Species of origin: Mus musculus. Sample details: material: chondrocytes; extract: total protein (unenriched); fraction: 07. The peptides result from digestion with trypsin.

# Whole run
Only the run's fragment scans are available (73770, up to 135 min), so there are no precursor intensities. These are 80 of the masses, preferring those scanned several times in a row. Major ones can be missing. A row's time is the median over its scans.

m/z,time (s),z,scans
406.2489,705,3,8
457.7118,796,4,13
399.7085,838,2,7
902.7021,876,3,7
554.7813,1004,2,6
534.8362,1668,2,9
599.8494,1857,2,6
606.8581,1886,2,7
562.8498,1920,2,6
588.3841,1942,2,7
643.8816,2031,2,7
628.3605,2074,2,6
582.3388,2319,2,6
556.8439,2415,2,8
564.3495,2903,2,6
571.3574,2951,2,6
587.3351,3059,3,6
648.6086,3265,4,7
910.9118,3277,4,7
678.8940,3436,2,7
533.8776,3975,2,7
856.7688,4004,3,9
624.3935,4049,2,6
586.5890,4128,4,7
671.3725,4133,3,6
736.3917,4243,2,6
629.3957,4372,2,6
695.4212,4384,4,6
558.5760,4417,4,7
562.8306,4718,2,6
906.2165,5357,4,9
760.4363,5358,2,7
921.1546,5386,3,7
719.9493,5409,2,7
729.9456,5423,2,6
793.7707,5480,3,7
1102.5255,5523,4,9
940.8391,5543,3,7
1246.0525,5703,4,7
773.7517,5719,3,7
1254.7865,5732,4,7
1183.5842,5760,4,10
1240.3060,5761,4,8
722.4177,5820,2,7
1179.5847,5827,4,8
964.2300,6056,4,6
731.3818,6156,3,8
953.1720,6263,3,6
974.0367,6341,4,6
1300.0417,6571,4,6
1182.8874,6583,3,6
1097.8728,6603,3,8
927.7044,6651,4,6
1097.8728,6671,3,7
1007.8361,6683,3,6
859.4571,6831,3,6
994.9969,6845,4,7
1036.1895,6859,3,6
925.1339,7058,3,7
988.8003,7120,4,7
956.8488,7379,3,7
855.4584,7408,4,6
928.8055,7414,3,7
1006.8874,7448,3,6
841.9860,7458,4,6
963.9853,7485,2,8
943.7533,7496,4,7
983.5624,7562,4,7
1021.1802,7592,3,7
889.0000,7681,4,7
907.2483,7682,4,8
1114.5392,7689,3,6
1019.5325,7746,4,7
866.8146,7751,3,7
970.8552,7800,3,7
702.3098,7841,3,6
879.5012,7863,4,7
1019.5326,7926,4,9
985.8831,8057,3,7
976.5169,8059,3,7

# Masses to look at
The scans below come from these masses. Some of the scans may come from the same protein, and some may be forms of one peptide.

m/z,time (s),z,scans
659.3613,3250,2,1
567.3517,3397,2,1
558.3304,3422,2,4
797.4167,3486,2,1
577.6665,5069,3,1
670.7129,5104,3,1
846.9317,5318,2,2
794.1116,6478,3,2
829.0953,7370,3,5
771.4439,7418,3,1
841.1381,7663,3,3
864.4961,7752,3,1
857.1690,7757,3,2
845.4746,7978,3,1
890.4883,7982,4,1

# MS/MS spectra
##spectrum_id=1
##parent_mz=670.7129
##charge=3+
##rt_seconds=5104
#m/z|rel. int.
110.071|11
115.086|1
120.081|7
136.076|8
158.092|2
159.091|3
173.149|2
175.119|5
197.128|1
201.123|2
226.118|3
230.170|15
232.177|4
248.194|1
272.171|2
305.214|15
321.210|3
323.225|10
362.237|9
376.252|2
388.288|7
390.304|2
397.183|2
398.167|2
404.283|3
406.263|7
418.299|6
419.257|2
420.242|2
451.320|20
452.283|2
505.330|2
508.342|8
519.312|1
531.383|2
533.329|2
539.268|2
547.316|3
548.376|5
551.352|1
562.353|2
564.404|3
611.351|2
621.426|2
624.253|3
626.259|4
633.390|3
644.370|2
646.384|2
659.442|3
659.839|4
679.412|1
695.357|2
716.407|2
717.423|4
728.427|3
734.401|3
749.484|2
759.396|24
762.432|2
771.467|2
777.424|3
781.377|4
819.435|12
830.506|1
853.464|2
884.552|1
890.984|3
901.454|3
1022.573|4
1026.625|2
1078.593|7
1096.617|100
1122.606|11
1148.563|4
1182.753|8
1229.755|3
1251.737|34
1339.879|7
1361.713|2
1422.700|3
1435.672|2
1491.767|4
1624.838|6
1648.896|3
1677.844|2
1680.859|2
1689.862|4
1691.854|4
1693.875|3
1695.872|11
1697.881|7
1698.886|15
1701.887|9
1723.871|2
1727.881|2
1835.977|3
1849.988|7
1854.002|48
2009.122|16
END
Sequence: [TMTpro]-GPGQDPQAALGALGK[TMTpro] plus a sodium ion in place of a proton (+21.982 Da), site not determined
Confidence: tentative, 40%
Competing matches: something unlisted - tentative, 60%
Ions assigned: 451.320 [y1], 508.342 [y2], 621.426 [y3], 749.484 [y5], 1229.755 [y10], 1648.896 [y14], 362.237 [b1], 644.370 [b4], 781.377 [b5], 1148.563 [b9], 305.214 [tag ion]

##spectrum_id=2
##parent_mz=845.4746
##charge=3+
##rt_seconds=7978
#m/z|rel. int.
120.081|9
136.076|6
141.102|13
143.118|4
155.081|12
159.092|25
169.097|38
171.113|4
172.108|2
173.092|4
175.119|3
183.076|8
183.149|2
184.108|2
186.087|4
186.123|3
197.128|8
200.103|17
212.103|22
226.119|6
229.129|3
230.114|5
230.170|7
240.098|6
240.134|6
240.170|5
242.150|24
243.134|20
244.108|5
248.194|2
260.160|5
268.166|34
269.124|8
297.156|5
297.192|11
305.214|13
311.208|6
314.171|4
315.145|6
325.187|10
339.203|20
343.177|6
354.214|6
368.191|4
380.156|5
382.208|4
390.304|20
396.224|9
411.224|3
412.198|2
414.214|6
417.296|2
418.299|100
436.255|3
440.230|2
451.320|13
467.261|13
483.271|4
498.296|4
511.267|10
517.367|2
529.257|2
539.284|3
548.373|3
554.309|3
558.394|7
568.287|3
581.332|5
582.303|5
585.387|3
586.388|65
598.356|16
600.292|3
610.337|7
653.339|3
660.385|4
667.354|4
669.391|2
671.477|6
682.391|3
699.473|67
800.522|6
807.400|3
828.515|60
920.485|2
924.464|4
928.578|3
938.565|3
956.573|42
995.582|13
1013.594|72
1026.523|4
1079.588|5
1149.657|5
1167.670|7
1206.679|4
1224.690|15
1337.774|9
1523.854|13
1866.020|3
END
Sequence: [TMTpro]-LPALEQGPGGLWVWGAPAVAQL
Confidence: firm, 99%
Competing matches: none
Ions assigned: 260.160 [y2], 598.356 [y6], 669.391 [y7], 418.299 [b1], 586.388 [b3], 699.473 [b4], 828.515 [b5], 956.573 [b6], 1013.594 [b7], 1167.670 [b9], 1224.690 [b10], 1337.774 [b11], 1523.854 [b12], 1866.020 [b15], 242.150 [y2-H2O], 243.134 [y2-NH3], 314.171 [y3-NH3], 581.332 [y6-NH3], 938.565 [b6-H2O], 995.582 [b7-H2O], 1149.657 [b9-H2O], 1206.679 [b10-H2O], 390.304 [a1], 558.394 [a3], 671.477 [a4], 800.522 [a5], 928.578 [a6], 141.102 [int. PA-CO], 143.118 [int. GL-CO], 155.081 [int. GP], 169.097 [int. PA], 171.113 [int. GL], 172.108 [int. AQ-CO], 186.087 [int. QG], 200.103 [int. AQ], 212.103 [int. GPG], 226.119 [int. GAP], 240.134 [int. APA], 244.108 [int. WG], 268.166 [int. PAV], 269.124 [int. GPGG], 297.156 [int. GAPA], 315.145 [int. WGA], 325.187 [int. PGGL], 339.203 [int. APAV], 343.177 [int. VWG], 411.224 [int. PALE], 412.198 [int. WGAP], 414.214 [int. GGLW], 467.261 [int. PAVAQ], 511.267 [int. PGGLW], 529.257 [int. WVWG], 539.284 [int. PALEQ], 610.337 [int. PGGLWV], 159.092 [W immonium], 305.214 [tag ion]

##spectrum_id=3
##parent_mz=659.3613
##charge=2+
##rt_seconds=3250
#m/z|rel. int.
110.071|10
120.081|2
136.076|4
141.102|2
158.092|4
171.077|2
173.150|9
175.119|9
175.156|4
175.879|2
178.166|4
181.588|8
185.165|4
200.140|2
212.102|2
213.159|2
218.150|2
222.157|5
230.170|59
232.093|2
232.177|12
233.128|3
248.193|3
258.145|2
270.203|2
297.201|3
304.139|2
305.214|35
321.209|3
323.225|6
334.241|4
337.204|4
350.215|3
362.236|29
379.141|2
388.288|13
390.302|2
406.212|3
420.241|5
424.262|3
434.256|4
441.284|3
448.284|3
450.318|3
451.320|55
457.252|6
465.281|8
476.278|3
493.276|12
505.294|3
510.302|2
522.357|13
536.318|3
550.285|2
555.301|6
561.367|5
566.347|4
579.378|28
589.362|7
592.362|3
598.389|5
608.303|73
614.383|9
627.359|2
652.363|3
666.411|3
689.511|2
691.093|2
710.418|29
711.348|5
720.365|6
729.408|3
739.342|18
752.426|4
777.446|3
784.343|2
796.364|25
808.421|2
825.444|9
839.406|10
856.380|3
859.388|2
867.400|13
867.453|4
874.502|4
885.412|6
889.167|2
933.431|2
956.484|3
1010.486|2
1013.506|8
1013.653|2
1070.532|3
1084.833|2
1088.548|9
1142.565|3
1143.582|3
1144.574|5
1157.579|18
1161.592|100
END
Sequence: [TMTpro]-GMDMGAK[TMTpro]
Confidence: firm, 99%
Competing matches: none
Ions assigned: 451.320 [y1], 522.357 [y2], 579.378 [y3], 710.418 [y4], 825.444 [y5], 956.484 [y6], 362.236 [b1], 493.276 [b2], 608.303 [b3], 739.342 [b4], 796.364 [b5], 867.400 [b6], 561.367 [y3-H2O], 808.421 [y5-NH3], 334.241 [a1], 465.281 [a2], 711.348 [a4], 839.406 [a6], 305.214 [tag ion]

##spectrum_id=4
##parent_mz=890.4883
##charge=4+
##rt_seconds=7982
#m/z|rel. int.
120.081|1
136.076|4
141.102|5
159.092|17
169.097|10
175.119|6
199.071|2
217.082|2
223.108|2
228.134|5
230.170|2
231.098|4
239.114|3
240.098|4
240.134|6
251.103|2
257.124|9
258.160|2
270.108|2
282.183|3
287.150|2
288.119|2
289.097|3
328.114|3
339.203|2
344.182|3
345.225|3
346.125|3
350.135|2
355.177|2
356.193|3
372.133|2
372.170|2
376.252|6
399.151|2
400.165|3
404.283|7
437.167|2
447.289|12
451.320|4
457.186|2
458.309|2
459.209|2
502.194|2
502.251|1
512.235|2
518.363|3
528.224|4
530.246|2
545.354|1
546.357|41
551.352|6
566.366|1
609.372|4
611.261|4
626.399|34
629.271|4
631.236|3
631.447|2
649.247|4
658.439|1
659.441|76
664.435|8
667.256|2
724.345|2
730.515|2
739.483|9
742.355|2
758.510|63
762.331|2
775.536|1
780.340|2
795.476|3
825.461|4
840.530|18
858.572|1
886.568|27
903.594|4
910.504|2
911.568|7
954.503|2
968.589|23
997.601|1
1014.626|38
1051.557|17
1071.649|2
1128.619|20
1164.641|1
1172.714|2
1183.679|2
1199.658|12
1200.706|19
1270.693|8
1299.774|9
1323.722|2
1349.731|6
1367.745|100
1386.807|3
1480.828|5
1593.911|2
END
Sequence: [TMTpro]-AAVLVQQWVSYADTELIPAAC[Carbamidomethyl]GATLPALGLR
Confidence: firm, 99%
Competing matches: none
Ions assigned: 175.119 [y1], 345.225 [y3], 458.309 [y4], 626.399 [y6], 739.483 [y7], 840.530 [y8], 911.568 [y9], 968.589 [y10], 1128.619 [y11], 1199.658 [y12], 1270.693 [y13], 1367.745 [y14], 1480.828 [y15], 1593.911 [y16], 376.252 [b1], 447.289 [b2], 546.357 [b3], 659.441 [b4], 758.510 [b5], 886.568 [b6], 1014.626 [b7], 1200.706 [b8], 1299.774 [b9], 1386.807 [b10], 609.372 [y6-NH3], 1349.731 [y14-H2O], 997.601 [b7-NH3], 1183.679 [b8-NH3], 518.363 [a3], 631.447 [a4], 730.515 [a5], 858.572 [a6], 1172.714 [a8], 141.102 [int. PA-CO], 169.097 [int. PA], 199.071 [int. DT-H2O], 217.082 [int. DT], 223.108 [int. SY-CO], 228.134 [int. VQ], 231.098 [int. TE], 240.134 [int. PAA], 251.103 [int. SY], 257.124 [int. QQ], 270.108 [int. ADT-H2O], 282.183 [int. IPA], 288.119 [int. ADT], 289.097 [int. AC[Carbamidomethyl]G], 328.114 [int. DTE-H2O], 339.203 [int. PALG], 344.182 [int. TEL], 346.125 [int. DTE], 350.135 [int. YAD], 356.193 [int. VQQ], 400.165 [int. PAAC[Carbamidomethyl]], 437.167 [int. SYAD], 457.186 [int. PAAC[Carbamidomethyl]G], 459.209 [int. DTEL], 528.224 [int. PAAC[Carbamidomethyl]GA], 136.076 [Y immonium], 159.092 [W immonium]

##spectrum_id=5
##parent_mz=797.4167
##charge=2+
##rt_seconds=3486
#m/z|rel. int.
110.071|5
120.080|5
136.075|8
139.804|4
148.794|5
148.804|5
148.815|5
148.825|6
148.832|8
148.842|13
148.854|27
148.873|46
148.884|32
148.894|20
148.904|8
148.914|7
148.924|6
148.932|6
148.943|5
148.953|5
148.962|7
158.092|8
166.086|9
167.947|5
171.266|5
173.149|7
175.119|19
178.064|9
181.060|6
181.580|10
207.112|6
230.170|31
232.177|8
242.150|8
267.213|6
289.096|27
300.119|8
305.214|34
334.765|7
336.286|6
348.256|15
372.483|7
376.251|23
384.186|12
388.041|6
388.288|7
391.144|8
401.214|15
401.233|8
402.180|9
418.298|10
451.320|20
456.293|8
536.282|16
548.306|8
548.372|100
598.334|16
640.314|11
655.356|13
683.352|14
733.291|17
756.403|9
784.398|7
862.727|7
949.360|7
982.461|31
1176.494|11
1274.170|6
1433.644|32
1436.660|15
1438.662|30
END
Sequence: [TMTpro]-AC[Carbamidomethyl]FTM[Oxidation]DPK[TMTpro]
Confidence: firm, 99%
Competing matches: none
Ions assigned: 451.320 [y1], 548.372 [y2], 376.251 [b1], 536.282 [b2], 683.352 [b3], 784.398 [b4], 982.461 [b6-CH4SO], 348.256 [a1], 655.356 [a3], 756.403 [a4], 120.080 [F immonium], 305.214 [tag ion]

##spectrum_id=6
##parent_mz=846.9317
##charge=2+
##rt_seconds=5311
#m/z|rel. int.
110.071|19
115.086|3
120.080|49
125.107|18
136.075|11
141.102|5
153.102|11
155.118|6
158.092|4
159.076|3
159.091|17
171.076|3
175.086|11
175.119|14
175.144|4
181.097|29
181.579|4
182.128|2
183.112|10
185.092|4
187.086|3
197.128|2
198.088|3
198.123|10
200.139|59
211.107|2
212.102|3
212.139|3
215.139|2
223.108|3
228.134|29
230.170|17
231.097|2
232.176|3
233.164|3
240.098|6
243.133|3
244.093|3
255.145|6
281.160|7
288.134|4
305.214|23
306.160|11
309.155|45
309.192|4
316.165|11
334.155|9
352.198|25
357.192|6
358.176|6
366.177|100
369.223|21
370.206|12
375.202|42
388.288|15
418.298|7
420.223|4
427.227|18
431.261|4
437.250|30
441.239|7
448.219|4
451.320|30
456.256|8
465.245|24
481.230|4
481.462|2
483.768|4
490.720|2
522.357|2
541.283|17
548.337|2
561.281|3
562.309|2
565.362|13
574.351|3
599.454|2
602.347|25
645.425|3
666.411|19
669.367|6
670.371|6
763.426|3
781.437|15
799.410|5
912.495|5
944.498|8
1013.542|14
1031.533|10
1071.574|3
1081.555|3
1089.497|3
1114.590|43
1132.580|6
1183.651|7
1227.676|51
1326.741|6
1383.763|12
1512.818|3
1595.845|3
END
Sequence: NLFWTSYDTNK[TMTpro]
Confidence: firm, 99%
Competing matches: none
Ions assigned: 451.320 [y1], 565.362 [y2], 666.411 [y3], 781.437 [y4], 944.498 [y5], 1031.533 [y6], 1132.580 [y7], 228.134 [b2], 375.202 [b3], 561.281 [b4], 548.337 [y2-NH3], 763.426 [y4-H2O], 211.107 [b2-NH3], 357.192 [b3-H2O], 358.176 [b3-NH3], 200.139 [a2], 120.080 [F immonium], 136.075 [Y immonium], 159.091 [W immonium], 305.214 [tag ion]

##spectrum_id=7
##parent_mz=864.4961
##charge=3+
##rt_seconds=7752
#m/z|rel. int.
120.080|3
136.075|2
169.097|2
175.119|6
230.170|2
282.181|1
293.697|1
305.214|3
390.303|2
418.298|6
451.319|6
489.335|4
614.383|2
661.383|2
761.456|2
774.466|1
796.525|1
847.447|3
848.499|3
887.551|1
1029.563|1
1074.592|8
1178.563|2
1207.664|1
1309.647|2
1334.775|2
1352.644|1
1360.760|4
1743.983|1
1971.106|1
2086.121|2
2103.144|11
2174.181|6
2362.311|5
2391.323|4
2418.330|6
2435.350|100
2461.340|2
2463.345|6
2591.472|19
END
Sequence: [TMTpro]-LAPPLVTLLSGEPEVQYVALR, carrying a sodium ion in place of a proton (+21.982 Da) at an undetermined site
Confidence: tentative, 40%
Competing matches: something unlisted - tentative, 60%
Ions assigned: 175.119 [y1], 848.499 [y7], 1074.592 [y9], 2103.144 [y19], 2174.181 [y20], 418.298 [b1], 489.335 [b2], 796.525 [b5], 1743.983 [b14], 1971.106 [b16], 1352.644 [y12-NH3], 2086.121 [y19-NH3], 390.303 [a1], 2591.472 [precursor], 136.075 [Y immonium], 305.214 [tag ion]

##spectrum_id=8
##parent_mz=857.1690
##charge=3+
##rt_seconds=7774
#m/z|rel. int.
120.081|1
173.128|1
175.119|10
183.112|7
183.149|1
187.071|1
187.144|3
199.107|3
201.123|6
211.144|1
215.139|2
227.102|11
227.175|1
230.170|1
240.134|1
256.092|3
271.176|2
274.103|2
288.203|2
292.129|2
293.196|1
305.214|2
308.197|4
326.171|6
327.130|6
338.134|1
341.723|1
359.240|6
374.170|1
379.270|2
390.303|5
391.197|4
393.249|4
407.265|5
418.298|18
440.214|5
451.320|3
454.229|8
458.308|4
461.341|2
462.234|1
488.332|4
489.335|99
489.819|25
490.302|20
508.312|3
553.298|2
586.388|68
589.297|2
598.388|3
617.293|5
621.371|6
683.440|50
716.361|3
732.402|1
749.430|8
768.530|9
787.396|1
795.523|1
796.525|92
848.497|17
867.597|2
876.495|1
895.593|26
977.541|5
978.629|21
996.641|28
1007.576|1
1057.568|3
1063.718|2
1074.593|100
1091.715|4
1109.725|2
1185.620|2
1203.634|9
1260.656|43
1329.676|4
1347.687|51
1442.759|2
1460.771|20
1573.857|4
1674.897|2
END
Sequence: [TMTpro]-LAPPLVTLLSGEPEVQYVALR
Confidence: firm, 99%
Competing matches: none
Ions assigned: 175.119 [y1], 288.203 [y2], 359.240 [y3], 458.308 [y4], 621.371 [y5], 749.430 [y6], 848.497 [y7], 977.541 [y8], 1074.593 [y9], 1203.634 [y10], 1260.656 [y11], 1347.687 [y12], 1460.771 [y13], 1573.857 [y14], 1674.897 [y15], 418.298 [b1], 489.335 [b2], 586.388 [b3], 683.440 [b4], 796.525 [b5], 895.593 [b6], 996.641 [b7], 1109.725 [b8], 271.176 [y2-NH3], 732.402 [y6-NH3], 1057.568 [y9-NH3], 1185.620 [y10-H2O], 1329.676 [y12-H2O], 1442.759 [y13-H2O], 978.629 [b7-H2O], 1091.715 [b8-H2O], 390.303 [a1], 461.341 [a2], 768.530 [a5], 867.597 [a6], 173.128 [int. VT-CO], 183.112 [int. VT-H2O], 183.149 [int. PL-CO], 187.071 [int. GE], 187.144 [int. TL-CO], 199.107 [int. EP-CO], 201.123 [int. VT], 211.144 [int. PL], 215.139 [int. TL], 227.102 [int. EP], 227.175 [int. LL], 256.092 [int. SGE-H2O], 274.103 [int. SGE], 292.129 [int. QY], 308.197 [int. PPL], 326.171 [int. PEV], 391.197 [int. VQY], 407.265 [int. PPLV], 454.229 [int. PEVQ], 462.234 [int. QYVA], 508.312 [int. PPLVT], 617.293 [int. PEVQY], 716.361 [int. PEVQYV], 305.214 [tag ion]

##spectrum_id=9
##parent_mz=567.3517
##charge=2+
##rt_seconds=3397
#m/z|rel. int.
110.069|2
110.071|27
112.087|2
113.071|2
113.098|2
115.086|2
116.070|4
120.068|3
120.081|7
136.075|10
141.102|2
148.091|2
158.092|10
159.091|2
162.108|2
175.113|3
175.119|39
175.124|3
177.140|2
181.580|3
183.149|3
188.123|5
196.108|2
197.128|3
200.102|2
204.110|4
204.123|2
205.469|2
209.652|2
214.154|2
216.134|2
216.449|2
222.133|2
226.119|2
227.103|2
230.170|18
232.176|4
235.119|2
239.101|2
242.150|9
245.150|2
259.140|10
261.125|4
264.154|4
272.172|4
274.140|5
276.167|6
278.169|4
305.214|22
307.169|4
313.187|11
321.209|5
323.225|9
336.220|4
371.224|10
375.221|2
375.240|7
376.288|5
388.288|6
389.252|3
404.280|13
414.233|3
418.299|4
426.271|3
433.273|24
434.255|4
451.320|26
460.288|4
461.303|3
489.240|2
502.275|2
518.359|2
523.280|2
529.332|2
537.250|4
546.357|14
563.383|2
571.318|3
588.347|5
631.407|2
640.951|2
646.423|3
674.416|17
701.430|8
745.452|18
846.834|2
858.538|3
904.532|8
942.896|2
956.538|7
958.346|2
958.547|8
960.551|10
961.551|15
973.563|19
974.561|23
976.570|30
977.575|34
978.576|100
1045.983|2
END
Sequence: [TMTpro]-QLQALTR
Confidence: firm, 99%
Competing matches: none
Ions assigned: 175.119 [y1], 276.167 [y2], 389.252 [y3], 460.288 [y4], 588.347 [y5], 701.430 [y6], 433.273 [b1], 546.357 [b2], 674.416 [b3], 745.452 [b4], 858.538 [b5], 158.092 [y1-NH3], 259.140 [y2-NH3], 222.133 [y4-NH3^2+], 571.318 [y5-NH3], 529.332 [b2-NH3], 518.359 [a2], 646.423 [a3], 313.187 [int. LQA], 414.233 [int. QALT], 426.271 [int. LQAL], 112.087 [R-NH3 immonium], 305.214 [tag ion]

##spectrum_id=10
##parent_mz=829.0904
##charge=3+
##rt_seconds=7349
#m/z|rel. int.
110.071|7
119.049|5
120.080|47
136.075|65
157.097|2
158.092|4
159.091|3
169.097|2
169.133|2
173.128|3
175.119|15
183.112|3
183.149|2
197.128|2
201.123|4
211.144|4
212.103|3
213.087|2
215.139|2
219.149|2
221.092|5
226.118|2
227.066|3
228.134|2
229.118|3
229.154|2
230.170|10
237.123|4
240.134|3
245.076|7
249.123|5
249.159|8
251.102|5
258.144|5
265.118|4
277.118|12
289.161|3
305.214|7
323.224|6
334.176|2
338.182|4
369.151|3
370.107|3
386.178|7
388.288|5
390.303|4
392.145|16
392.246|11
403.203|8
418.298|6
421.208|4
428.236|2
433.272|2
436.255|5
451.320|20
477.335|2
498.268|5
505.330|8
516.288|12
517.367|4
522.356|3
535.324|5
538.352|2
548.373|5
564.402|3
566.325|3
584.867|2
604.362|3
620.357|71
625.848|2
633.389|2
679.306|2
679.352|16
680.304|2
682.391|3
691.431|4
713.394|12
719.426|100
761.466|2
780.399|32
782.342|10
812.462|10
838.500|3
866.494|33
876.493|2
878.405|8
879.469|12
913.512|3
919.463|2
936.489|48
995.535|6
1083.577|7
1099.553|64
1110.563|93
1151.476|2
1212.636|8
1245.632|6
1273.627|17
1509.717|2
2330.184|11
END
Sequence: [TMTpro]-SIDVFEDYIYGVTYINNR
Confidence: firm, 99%
Competing matches: none
Ions assigned: 175.119 [y1], 289.161 [y2], 403.203 [y3], 516.288 [y4], 679.352 [y5], 780.399 [y6], 879.469 [y7], 936.489 [y8], 1099.553 [y9], 1212.636 [y10], 392.246 [b1], 505.330 [b2], 620.357 [b3], 719.426 [b4], 866.494 [b5], 995.535 [b6], 1110.563 [b7], 1273.627 [b8], 158.092 [y1-NH3], 386.178 [y3-NH3], 919.463 [y8-NH3], 477.335 [a2], 691.431 [a4], 838.500 [a5], 1245.632 [a8], 157.097 [int. GV], 173.128 [int. VT-CO], 183.112 [int. VT-H2O], 201.123 [int. VT], 221.092 [int. YG], 227.066 [int. ED-H2O], 228.134 [int. IN], 229.118 [int. ID], 237.123 [int. TY-CO], 240.134 [int. GVT-H2O], 245.076 [int. ED], 249.123 [int. FE-CO], 258.144 [int. GVT], 265.118 [int. TY], 277.118 [int. FE], 334.176 [int. IYG], 392.145 [int. FED], 421.208 [int. YGVT], 120.080 [F immonium], 136.075 [Y immonium], 305.214 [tag ion]

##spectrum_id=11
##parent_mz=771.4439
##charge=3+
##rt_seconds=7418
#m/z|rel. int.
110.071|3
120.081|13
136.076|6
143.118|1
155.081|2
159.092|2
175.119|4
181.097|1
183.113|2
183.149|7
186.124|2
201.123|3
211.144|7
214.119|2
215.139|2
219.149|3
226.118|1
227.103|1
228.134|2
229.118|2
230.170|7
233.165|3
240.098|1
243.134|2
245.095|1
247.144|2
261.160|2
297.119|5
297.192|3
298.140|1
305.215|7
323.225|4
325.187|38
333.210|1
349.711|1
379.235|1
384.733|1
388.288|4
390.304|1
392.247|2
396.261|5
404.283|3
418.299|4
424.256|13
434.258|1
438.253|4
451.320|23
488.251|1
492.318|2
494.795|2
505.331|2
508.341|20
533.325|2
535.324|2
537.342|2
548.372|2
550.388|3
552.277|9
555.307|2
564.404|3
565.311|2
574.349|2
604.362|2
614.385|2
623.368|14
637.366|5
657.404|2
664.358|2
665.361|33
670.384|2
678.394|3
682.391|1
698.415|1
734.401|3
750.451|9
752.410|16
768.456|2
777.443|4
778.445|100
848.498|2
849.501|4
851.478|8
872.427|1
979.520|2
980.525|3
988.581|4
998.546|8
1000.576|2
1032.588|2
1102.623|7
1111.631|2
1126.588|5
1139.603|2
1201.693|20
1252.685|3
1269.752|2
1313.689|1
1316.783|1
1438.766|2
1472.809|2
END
Sequence: [TMTpro]-SC[Carbamidomethyl]LIPLNVLFVEDGK[TMTpro]
Confidence: firm, 99%
Competing matches: none
Ions assigned: 451.320 [y1], 508.341 [y2], 623.368 [y3], 752.410 [y4], 851.478 [y5], 998.546 [y6], 1111.631 [y7], 392.247 [b1], 552.277 [b2], 665.361 [b3], 778.445 [b4], 988.581 [b6], 1102.623 [b7], 1201.693 [b8], 734.401 [y4-H2O], 637.366 [a3], 750.451 [a4], 183.149 [int. IP-CO], 186.124 [int. NV-CO], 201.123 [int. VE-CO], 211.144 [int. IP], 214.119 [int. NV], 219.149 [int. FV-CO], 228.134 [int. LN], 229.118 [int. VE], 233.165 [int. LF-CO], 247.144 [int. FV], 261.160 [int. LF], 325.187 [int. PLN], 424.256 [int. PLNV], 537.342 [int. PLNVL], 120.081 [F immonium], 305.215 [tag ion]

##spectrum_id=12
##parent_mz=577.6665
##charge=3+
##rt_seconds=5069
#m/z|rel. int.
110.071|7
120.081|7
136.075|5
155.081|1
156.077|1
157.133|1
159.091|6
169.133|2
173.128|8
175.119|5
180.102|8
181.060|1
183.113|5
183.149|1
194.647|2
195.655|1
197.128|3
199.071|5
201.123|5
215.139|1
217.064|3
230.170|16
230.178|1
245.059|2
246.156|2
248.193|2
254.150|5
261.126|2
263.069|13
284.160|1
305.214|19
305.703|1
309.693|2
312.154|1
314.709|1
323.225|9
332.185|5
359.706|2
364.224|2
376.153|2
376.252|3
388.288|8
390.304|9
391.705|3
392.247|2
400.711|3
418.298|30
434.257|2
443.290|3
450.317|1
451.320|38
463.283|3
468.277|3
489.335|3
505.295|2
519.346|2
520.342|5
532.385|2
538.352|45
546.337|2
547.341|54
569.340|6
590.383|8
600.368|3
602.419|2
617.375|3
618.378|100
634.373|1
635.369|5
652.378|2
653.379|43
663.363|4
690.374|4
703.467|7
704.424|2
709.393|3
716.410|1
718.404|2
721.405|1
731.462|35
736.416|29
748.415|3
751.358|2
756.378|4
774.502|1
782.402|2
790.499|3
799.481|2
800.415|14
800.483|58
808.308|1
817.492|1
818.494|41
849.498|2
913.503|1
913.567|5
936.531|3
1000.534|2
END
Sequence: [TMTpro]-LEAISIM[Oxidation]DSK[TMTpro]
Confidence: firm, 99%
Competing matches: none
Ions assigned: 451.320 [y1], 538.352 [y2], 653.379 [y3], 800.415 [y4], 400.711 [y4^2+], 913.503 [y5], 1000.534 [y6], 418.298 [b1], 547.341 [b2], 618.378 [b3], 731.462 [b4], 818.494 [b5], 520.342 [y2-H2O], 635.369 [y3-H2O], 736.416 [y4-CH4SO], 782.402 [y4-H2O], 391.705 [y4-H2O^2+], 849.498 [y5-CH4SO], 936.531 [y6-CH4SO], 600.368 [b3-H2O], 800.483 [b5-H2O], 913.567 [b6-H2O], 390.304 [a1], 519.346 [a2], 590.383 [a3], 703.467 [a4], 790.499 [a5], 173.128 [int. IS-CO], 183.113 [int. IS-H2O], 201.123 [int. IS], 261.126 [int. IM[Oxidation]], 263.069 [int. M[Oxidation]D], 376.153 [int. IM[Oxidation]D], 305.214 [tag ion]

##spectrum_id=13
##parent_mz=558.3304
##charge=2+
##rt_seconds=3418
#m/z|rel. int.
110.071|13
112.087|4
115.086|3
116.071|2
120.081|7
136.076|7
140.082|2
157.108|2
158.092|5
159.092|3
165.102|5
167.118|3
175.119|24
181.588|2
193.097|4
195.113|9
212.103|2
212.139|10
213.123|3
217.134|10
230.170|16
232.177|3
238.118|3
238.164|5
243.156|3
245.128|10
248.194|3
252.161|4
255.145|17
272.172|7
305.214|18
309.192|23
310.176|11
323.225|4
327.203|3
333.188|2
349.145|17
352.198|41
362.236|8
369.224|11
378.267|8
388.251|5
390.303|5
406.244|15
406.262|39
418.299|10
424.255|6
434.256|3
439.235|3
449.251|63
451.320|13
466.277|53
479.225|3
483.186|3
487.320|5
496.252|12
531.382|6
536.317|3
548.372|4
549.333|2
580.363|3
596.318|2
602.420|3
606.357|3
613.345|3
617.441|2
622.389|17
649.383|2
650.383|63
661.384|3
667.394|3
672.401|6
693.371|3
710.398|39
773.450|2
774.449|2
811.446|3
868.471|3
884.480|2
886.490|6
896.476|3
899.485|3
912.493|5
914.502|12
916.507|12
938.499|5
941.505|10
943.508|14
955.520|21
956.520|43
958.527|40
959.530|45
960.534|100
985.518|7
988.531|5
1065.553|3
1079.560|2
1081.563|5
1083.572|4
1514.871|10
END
Sequence: [TMTpro]-TPFPPPR
Confidence: firm, 99%
Competing matches: none
Ions assigned: 175.119 [y1], 272.172 [y2], 369.224 [y3], 466.277 [y4], 613.345 [y5], 710.398 [y6], 406.262 [b1], 650.383 [b3], 157.108 [y1-H2O], 158.092 [y1-NH3], 255.145 [y2-NH3], 352.198 [y3-NH3], 449.251 [y4-NH3], 596.318 [y5-NH3], 693.371 [y6-NH3], 378.267 [a1], 622.389 [a3], 439.235 [int. PFPP], 112.087 [R-NH3 immonium], 120.081 [F immonium], 305.214 [tag ion]

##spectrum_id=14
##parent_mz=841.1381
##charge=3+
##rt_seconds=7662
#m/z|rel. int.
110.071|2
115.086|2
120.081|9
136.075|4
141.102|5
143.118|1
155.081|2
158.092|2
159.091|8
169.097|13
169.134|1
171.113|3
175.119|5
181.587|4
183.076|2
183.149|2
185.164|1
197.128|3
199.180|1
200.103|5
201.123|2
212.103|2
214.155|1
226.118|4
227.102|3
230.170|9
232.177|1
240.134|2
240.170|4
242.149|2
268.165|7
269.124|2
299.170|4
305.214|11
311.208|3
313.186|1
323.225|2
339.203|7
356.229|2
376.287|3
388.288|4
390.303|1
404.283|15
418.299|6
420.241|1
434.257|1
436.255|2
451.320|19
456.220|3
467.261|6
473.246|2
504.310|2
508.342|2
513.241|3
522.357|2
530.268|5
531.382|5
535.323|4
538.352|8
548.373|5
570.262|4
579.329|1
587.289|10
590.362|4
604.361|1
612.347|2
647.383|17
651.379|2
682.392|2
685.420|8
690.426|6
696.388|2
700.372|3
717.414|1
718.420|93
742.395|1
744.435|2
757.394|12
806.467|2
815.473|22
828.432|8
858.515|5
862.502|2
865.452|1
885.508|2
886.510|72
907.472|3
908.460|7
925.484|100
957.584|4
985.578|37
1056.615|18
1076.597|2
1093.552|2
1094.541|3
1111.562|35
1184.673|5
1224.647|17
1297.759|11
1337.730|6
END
Sequence: [TMTpro]-VWGAPAVAQLLWPAGLGGPGGSR
Confidence: firm, 99%
Competing matches: none
Ions assigned: 175.119 [y1], 473.246 [y5], 530.268 [y6], 587.289 [y7], 700.372 [y8], 757.394 [y9], 828.432 [y10], 925.484 [y11], 1111.562 [y12], 1224.647 [y13], 1337.730 [y14], 404.283 [b1], 590.362 [b2], 647.383 [b3], 718.420 [b4], 815.473 [b5], 886.510 [b6], 985.578 [b7], 1056.615 [b8], 1184.673 [b9], 1297.759 [b10], 158.092 [y1-NH3], 456.220 [y5-NH3], 513.241 [y6-NH3], 570.262 [y7-NH3], 907.472 [y11-H2O], 908.460 [y11-NH3], 1093.552 [y12-H2O], 1094.541 [y12-NH3], 376.287 [a1], 690.426 [a4], 858.515 [a6], 957.584 [a7], 141.102 [int. AP-CO], 143.118 [int. AV-CO], 155.081 [int. GP], 169.097 [int. AP], 171.113 [int. AV], 200.103 [int. AQ], 212.103 [int. GGP], 214.155 [int. QL-CO], 226.118 [int. GAP], 240.134 [int. APA], 242.149 [int. QL], 268.165 [int. PAV], 269.124 [int. GGPG], 299.170 [int. VAQ], 313.186 [int. AQL], 339.203 [int. APAV], 467.261 [int. PAVAQ], 159.091 [W immonium], 305.214 [tag ion]

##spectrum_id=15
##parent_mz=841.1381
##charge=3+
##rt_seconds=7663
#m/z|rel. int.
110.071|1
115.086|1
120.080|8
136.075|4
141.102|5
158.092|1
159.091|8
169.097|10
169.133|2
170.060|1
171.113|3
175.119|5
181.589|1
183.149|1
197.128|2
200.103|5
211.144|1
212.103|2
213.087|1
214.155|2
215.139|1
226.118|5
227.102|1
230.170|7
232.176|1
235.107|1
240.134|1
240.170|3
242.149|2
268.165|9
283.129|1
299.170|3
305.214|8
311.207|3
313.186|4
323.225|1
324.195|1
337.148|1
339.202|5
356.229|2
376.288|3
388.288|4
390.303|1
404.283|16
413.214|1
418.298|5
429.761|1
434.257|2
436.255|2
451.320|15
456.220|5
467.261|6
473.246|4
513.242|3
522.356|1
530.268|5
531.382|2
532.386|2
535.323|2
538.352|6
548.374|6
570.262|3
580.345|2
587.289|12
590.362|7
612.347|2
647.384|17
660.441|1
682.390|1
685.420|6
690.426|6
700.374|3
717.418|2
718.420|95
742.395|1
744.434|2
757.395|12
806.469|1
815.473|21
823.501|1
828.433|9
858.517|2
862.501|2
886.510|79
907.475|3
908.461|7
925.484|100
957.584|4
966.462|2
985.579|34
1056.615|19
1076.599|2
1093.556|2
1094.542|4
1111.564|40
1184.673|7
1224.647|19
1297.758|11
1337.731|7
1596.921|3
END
The same precursor as scan 14 and at about the same time. The peaks in common include scan 14's y7, y8, y9, y10, y11, y12, y13 and y14.
Sequence: [TMTpro]-VWGAPAVAQLLWPAGLGGPGGSR
Confidence: firm, 99%
Competing matches: none
Ions assigned: 175.119 [y1], 473.246 [y5], 530.268 [y6], 587.289 [y7], 700.374 [y8], 757.395 [y9], 828.433 [y10], 925.484 [y11], 1111.564 [y12], 1224.647 [y13], 1337.731 [y14], 404.283 [b1], 590.362 [b2], 647.384 [b3], 718.420 [b4], 815.473 [b5], 886.510 [b6], 985.579 [b7], 1056.615 [b8], 1184.673 [b9], 1297.758 [b10], 1596.921 [b12], 158.092 [y1-NH3], 456.220 [y5-NH3], 513.242 [y6-NH3], 570.262 [y7-NH3], 907.475 [y11-H2O], 908.461 [y11-NH3], 1093.556 [y12-H2O], 1094.542 [y12-NH3], 376.288 [a1], 690.426 [a4], 858.517 [a6], 957.584 [a7], 141.102 [int. AP-CO], 169.097 [int. AP], 171.113 [int. AV], 200.103 [int. AQ], 212.103 [int. GGP], 214.155 [int. QL-CO], 226.118 [int. GAP], 240.134 [int. APA], 242.149 [int. QL], 268.165 [int. PAV], 299.170 [int. VAQ], 313.186 [int. AQL], 339.202 [int. APAV], 467.261 [int. PAVAQ], 580.345 [int. PAVAQL], 159.091 [W immonium], 305.214 [tag ion]

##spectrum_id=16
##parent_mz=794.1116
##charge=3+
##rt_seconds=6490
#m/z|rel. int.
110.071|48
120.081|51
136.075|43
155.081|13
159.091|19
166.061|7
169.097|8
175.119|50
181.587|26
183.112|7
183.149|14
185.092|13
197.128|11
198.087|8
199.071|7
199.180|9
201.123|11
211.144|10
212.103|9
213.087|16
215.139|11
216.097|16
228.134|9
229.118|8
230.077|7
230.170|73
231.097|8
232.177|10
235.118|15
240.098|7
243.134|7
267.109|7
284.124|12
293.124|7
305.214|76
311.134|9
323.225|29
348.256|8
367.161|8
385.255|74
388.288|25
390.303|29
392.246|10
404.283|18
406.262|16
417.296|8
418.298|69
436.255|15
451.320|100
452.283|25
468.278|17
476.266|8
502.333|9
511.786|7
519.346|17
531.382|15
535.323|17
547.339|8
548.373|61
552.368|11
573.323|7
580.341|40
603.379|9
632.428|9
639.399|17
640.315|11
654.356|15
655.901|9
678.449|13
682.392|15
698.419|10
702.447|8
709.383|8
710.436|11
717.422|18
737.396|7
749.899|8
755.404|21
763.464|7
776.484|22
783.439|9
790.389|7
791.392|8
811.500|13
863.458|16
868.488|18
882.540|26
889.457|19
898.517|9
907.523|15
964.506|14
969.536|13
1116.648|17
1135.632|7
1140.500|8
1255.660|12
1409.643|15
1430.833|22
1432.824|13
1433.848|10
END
Sequence: [TMTpro]-TLISGMIDEPHAIVVDPLR
Confidence: firm, 99%
Competing matches: none
Ions assigned: 175.119 [y1], 385.255 [y3], 698.419 [y6], 811.500 [y7], 882.540 [y8], 1116.648 [y10], 406.262 [b1], 519.346 [b2], 632.428 [b3], 776.484 [b5], 907.523 [b6], 1135.632 [b8], 749.899 [b11^2+], 110.071 [H immonium], 305.214 [tag ion]

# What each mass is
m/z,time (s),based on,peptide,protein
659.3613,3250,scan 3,[TMTpro]-GMDMGAK[TMTpro],Lrp1
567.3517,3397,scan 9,[TMTpro]-QLQALTR,Ecm1
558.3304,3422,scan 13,[TMTpro]-TPFPPPR,Vars1
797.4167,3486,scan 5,[TMTpro]-AC[Carbamidomethyl]FTM[Oxidation]DPK[TMTpro],Vars1
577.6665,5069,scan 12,[TMTpro]-LEAISIM[Oxidation]DSK[TMTpro],Vars1
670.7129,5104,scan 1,[TMTpro]-GPGQDPQAALGALGK[TMTpro] with a sodium ion in place of a proton (+21.982 Da) (unlocalised) (only a guess),"Vars1, if the peptide is right"
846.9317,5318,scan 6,NLFWTSYDTNK[TMTpro],Lrp1
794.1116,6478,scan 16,[TMTpro]-TLISGMIDEPHAIVVDPLR,Lrp1
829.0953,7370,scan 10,[TMTpro]-SIDVFEDYIYGVTYINNR,Lrp1
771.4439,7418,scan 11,[TMTpro]-SC[Carbamidomethyl]LIPLNVLFVEDGK[TMTpro],Ap2b1
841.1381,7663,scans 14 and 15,[TMTpro]-VWGAPAVAQLLWPAGLGGPGGSR,Vars1
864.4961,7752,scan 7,[TMTpro]-LAPPLVTLLSGEPEVQYVALR + a sodium ion in place of a proton (+21.982 Da) (site open) (only a guess),"Ap2b1, if the peptide is right"
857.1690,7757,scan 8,[TMTpro]-LAPPLVTLLSGEPEVQYVALR,Ap2b1
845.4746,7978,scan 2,[TMTpro]-LPALEQGPGGLWVWGAPAVAQL,Vars1
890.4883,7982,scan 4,[TMTpro]-AAVLVQQWVSYADTELIPAAC[Carbamidomethyl]GATLPALGLR,Vars1

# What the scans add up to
- Scans 2, 4, 5, 12, 13, 14 and 15: 6 peptides of Valine--tRNA ligase (Vars1, Q9Z1Q9). These scans cover residues 50-122, 442-449 and 608-617 of its 1263 residues. Scan 1 may belong here too.
- Scans 3, 6, 10 and 16: 4 peptides of Prolow-density lipoprotein receptor-related protein 1 (Lrp1, Q91ZX7). These scans cover residues 541-547, 1672-1682, 3995-4013 and 4095-4112 of its 4545 residues.
- Scans 8 and 11: 2 peptides of AP-2 complex subunit beta (Ap2b1, Q9DBG3). These scans cover residues 284-304 and 817-831 of its 937 residues. Scan 7 may belong here too.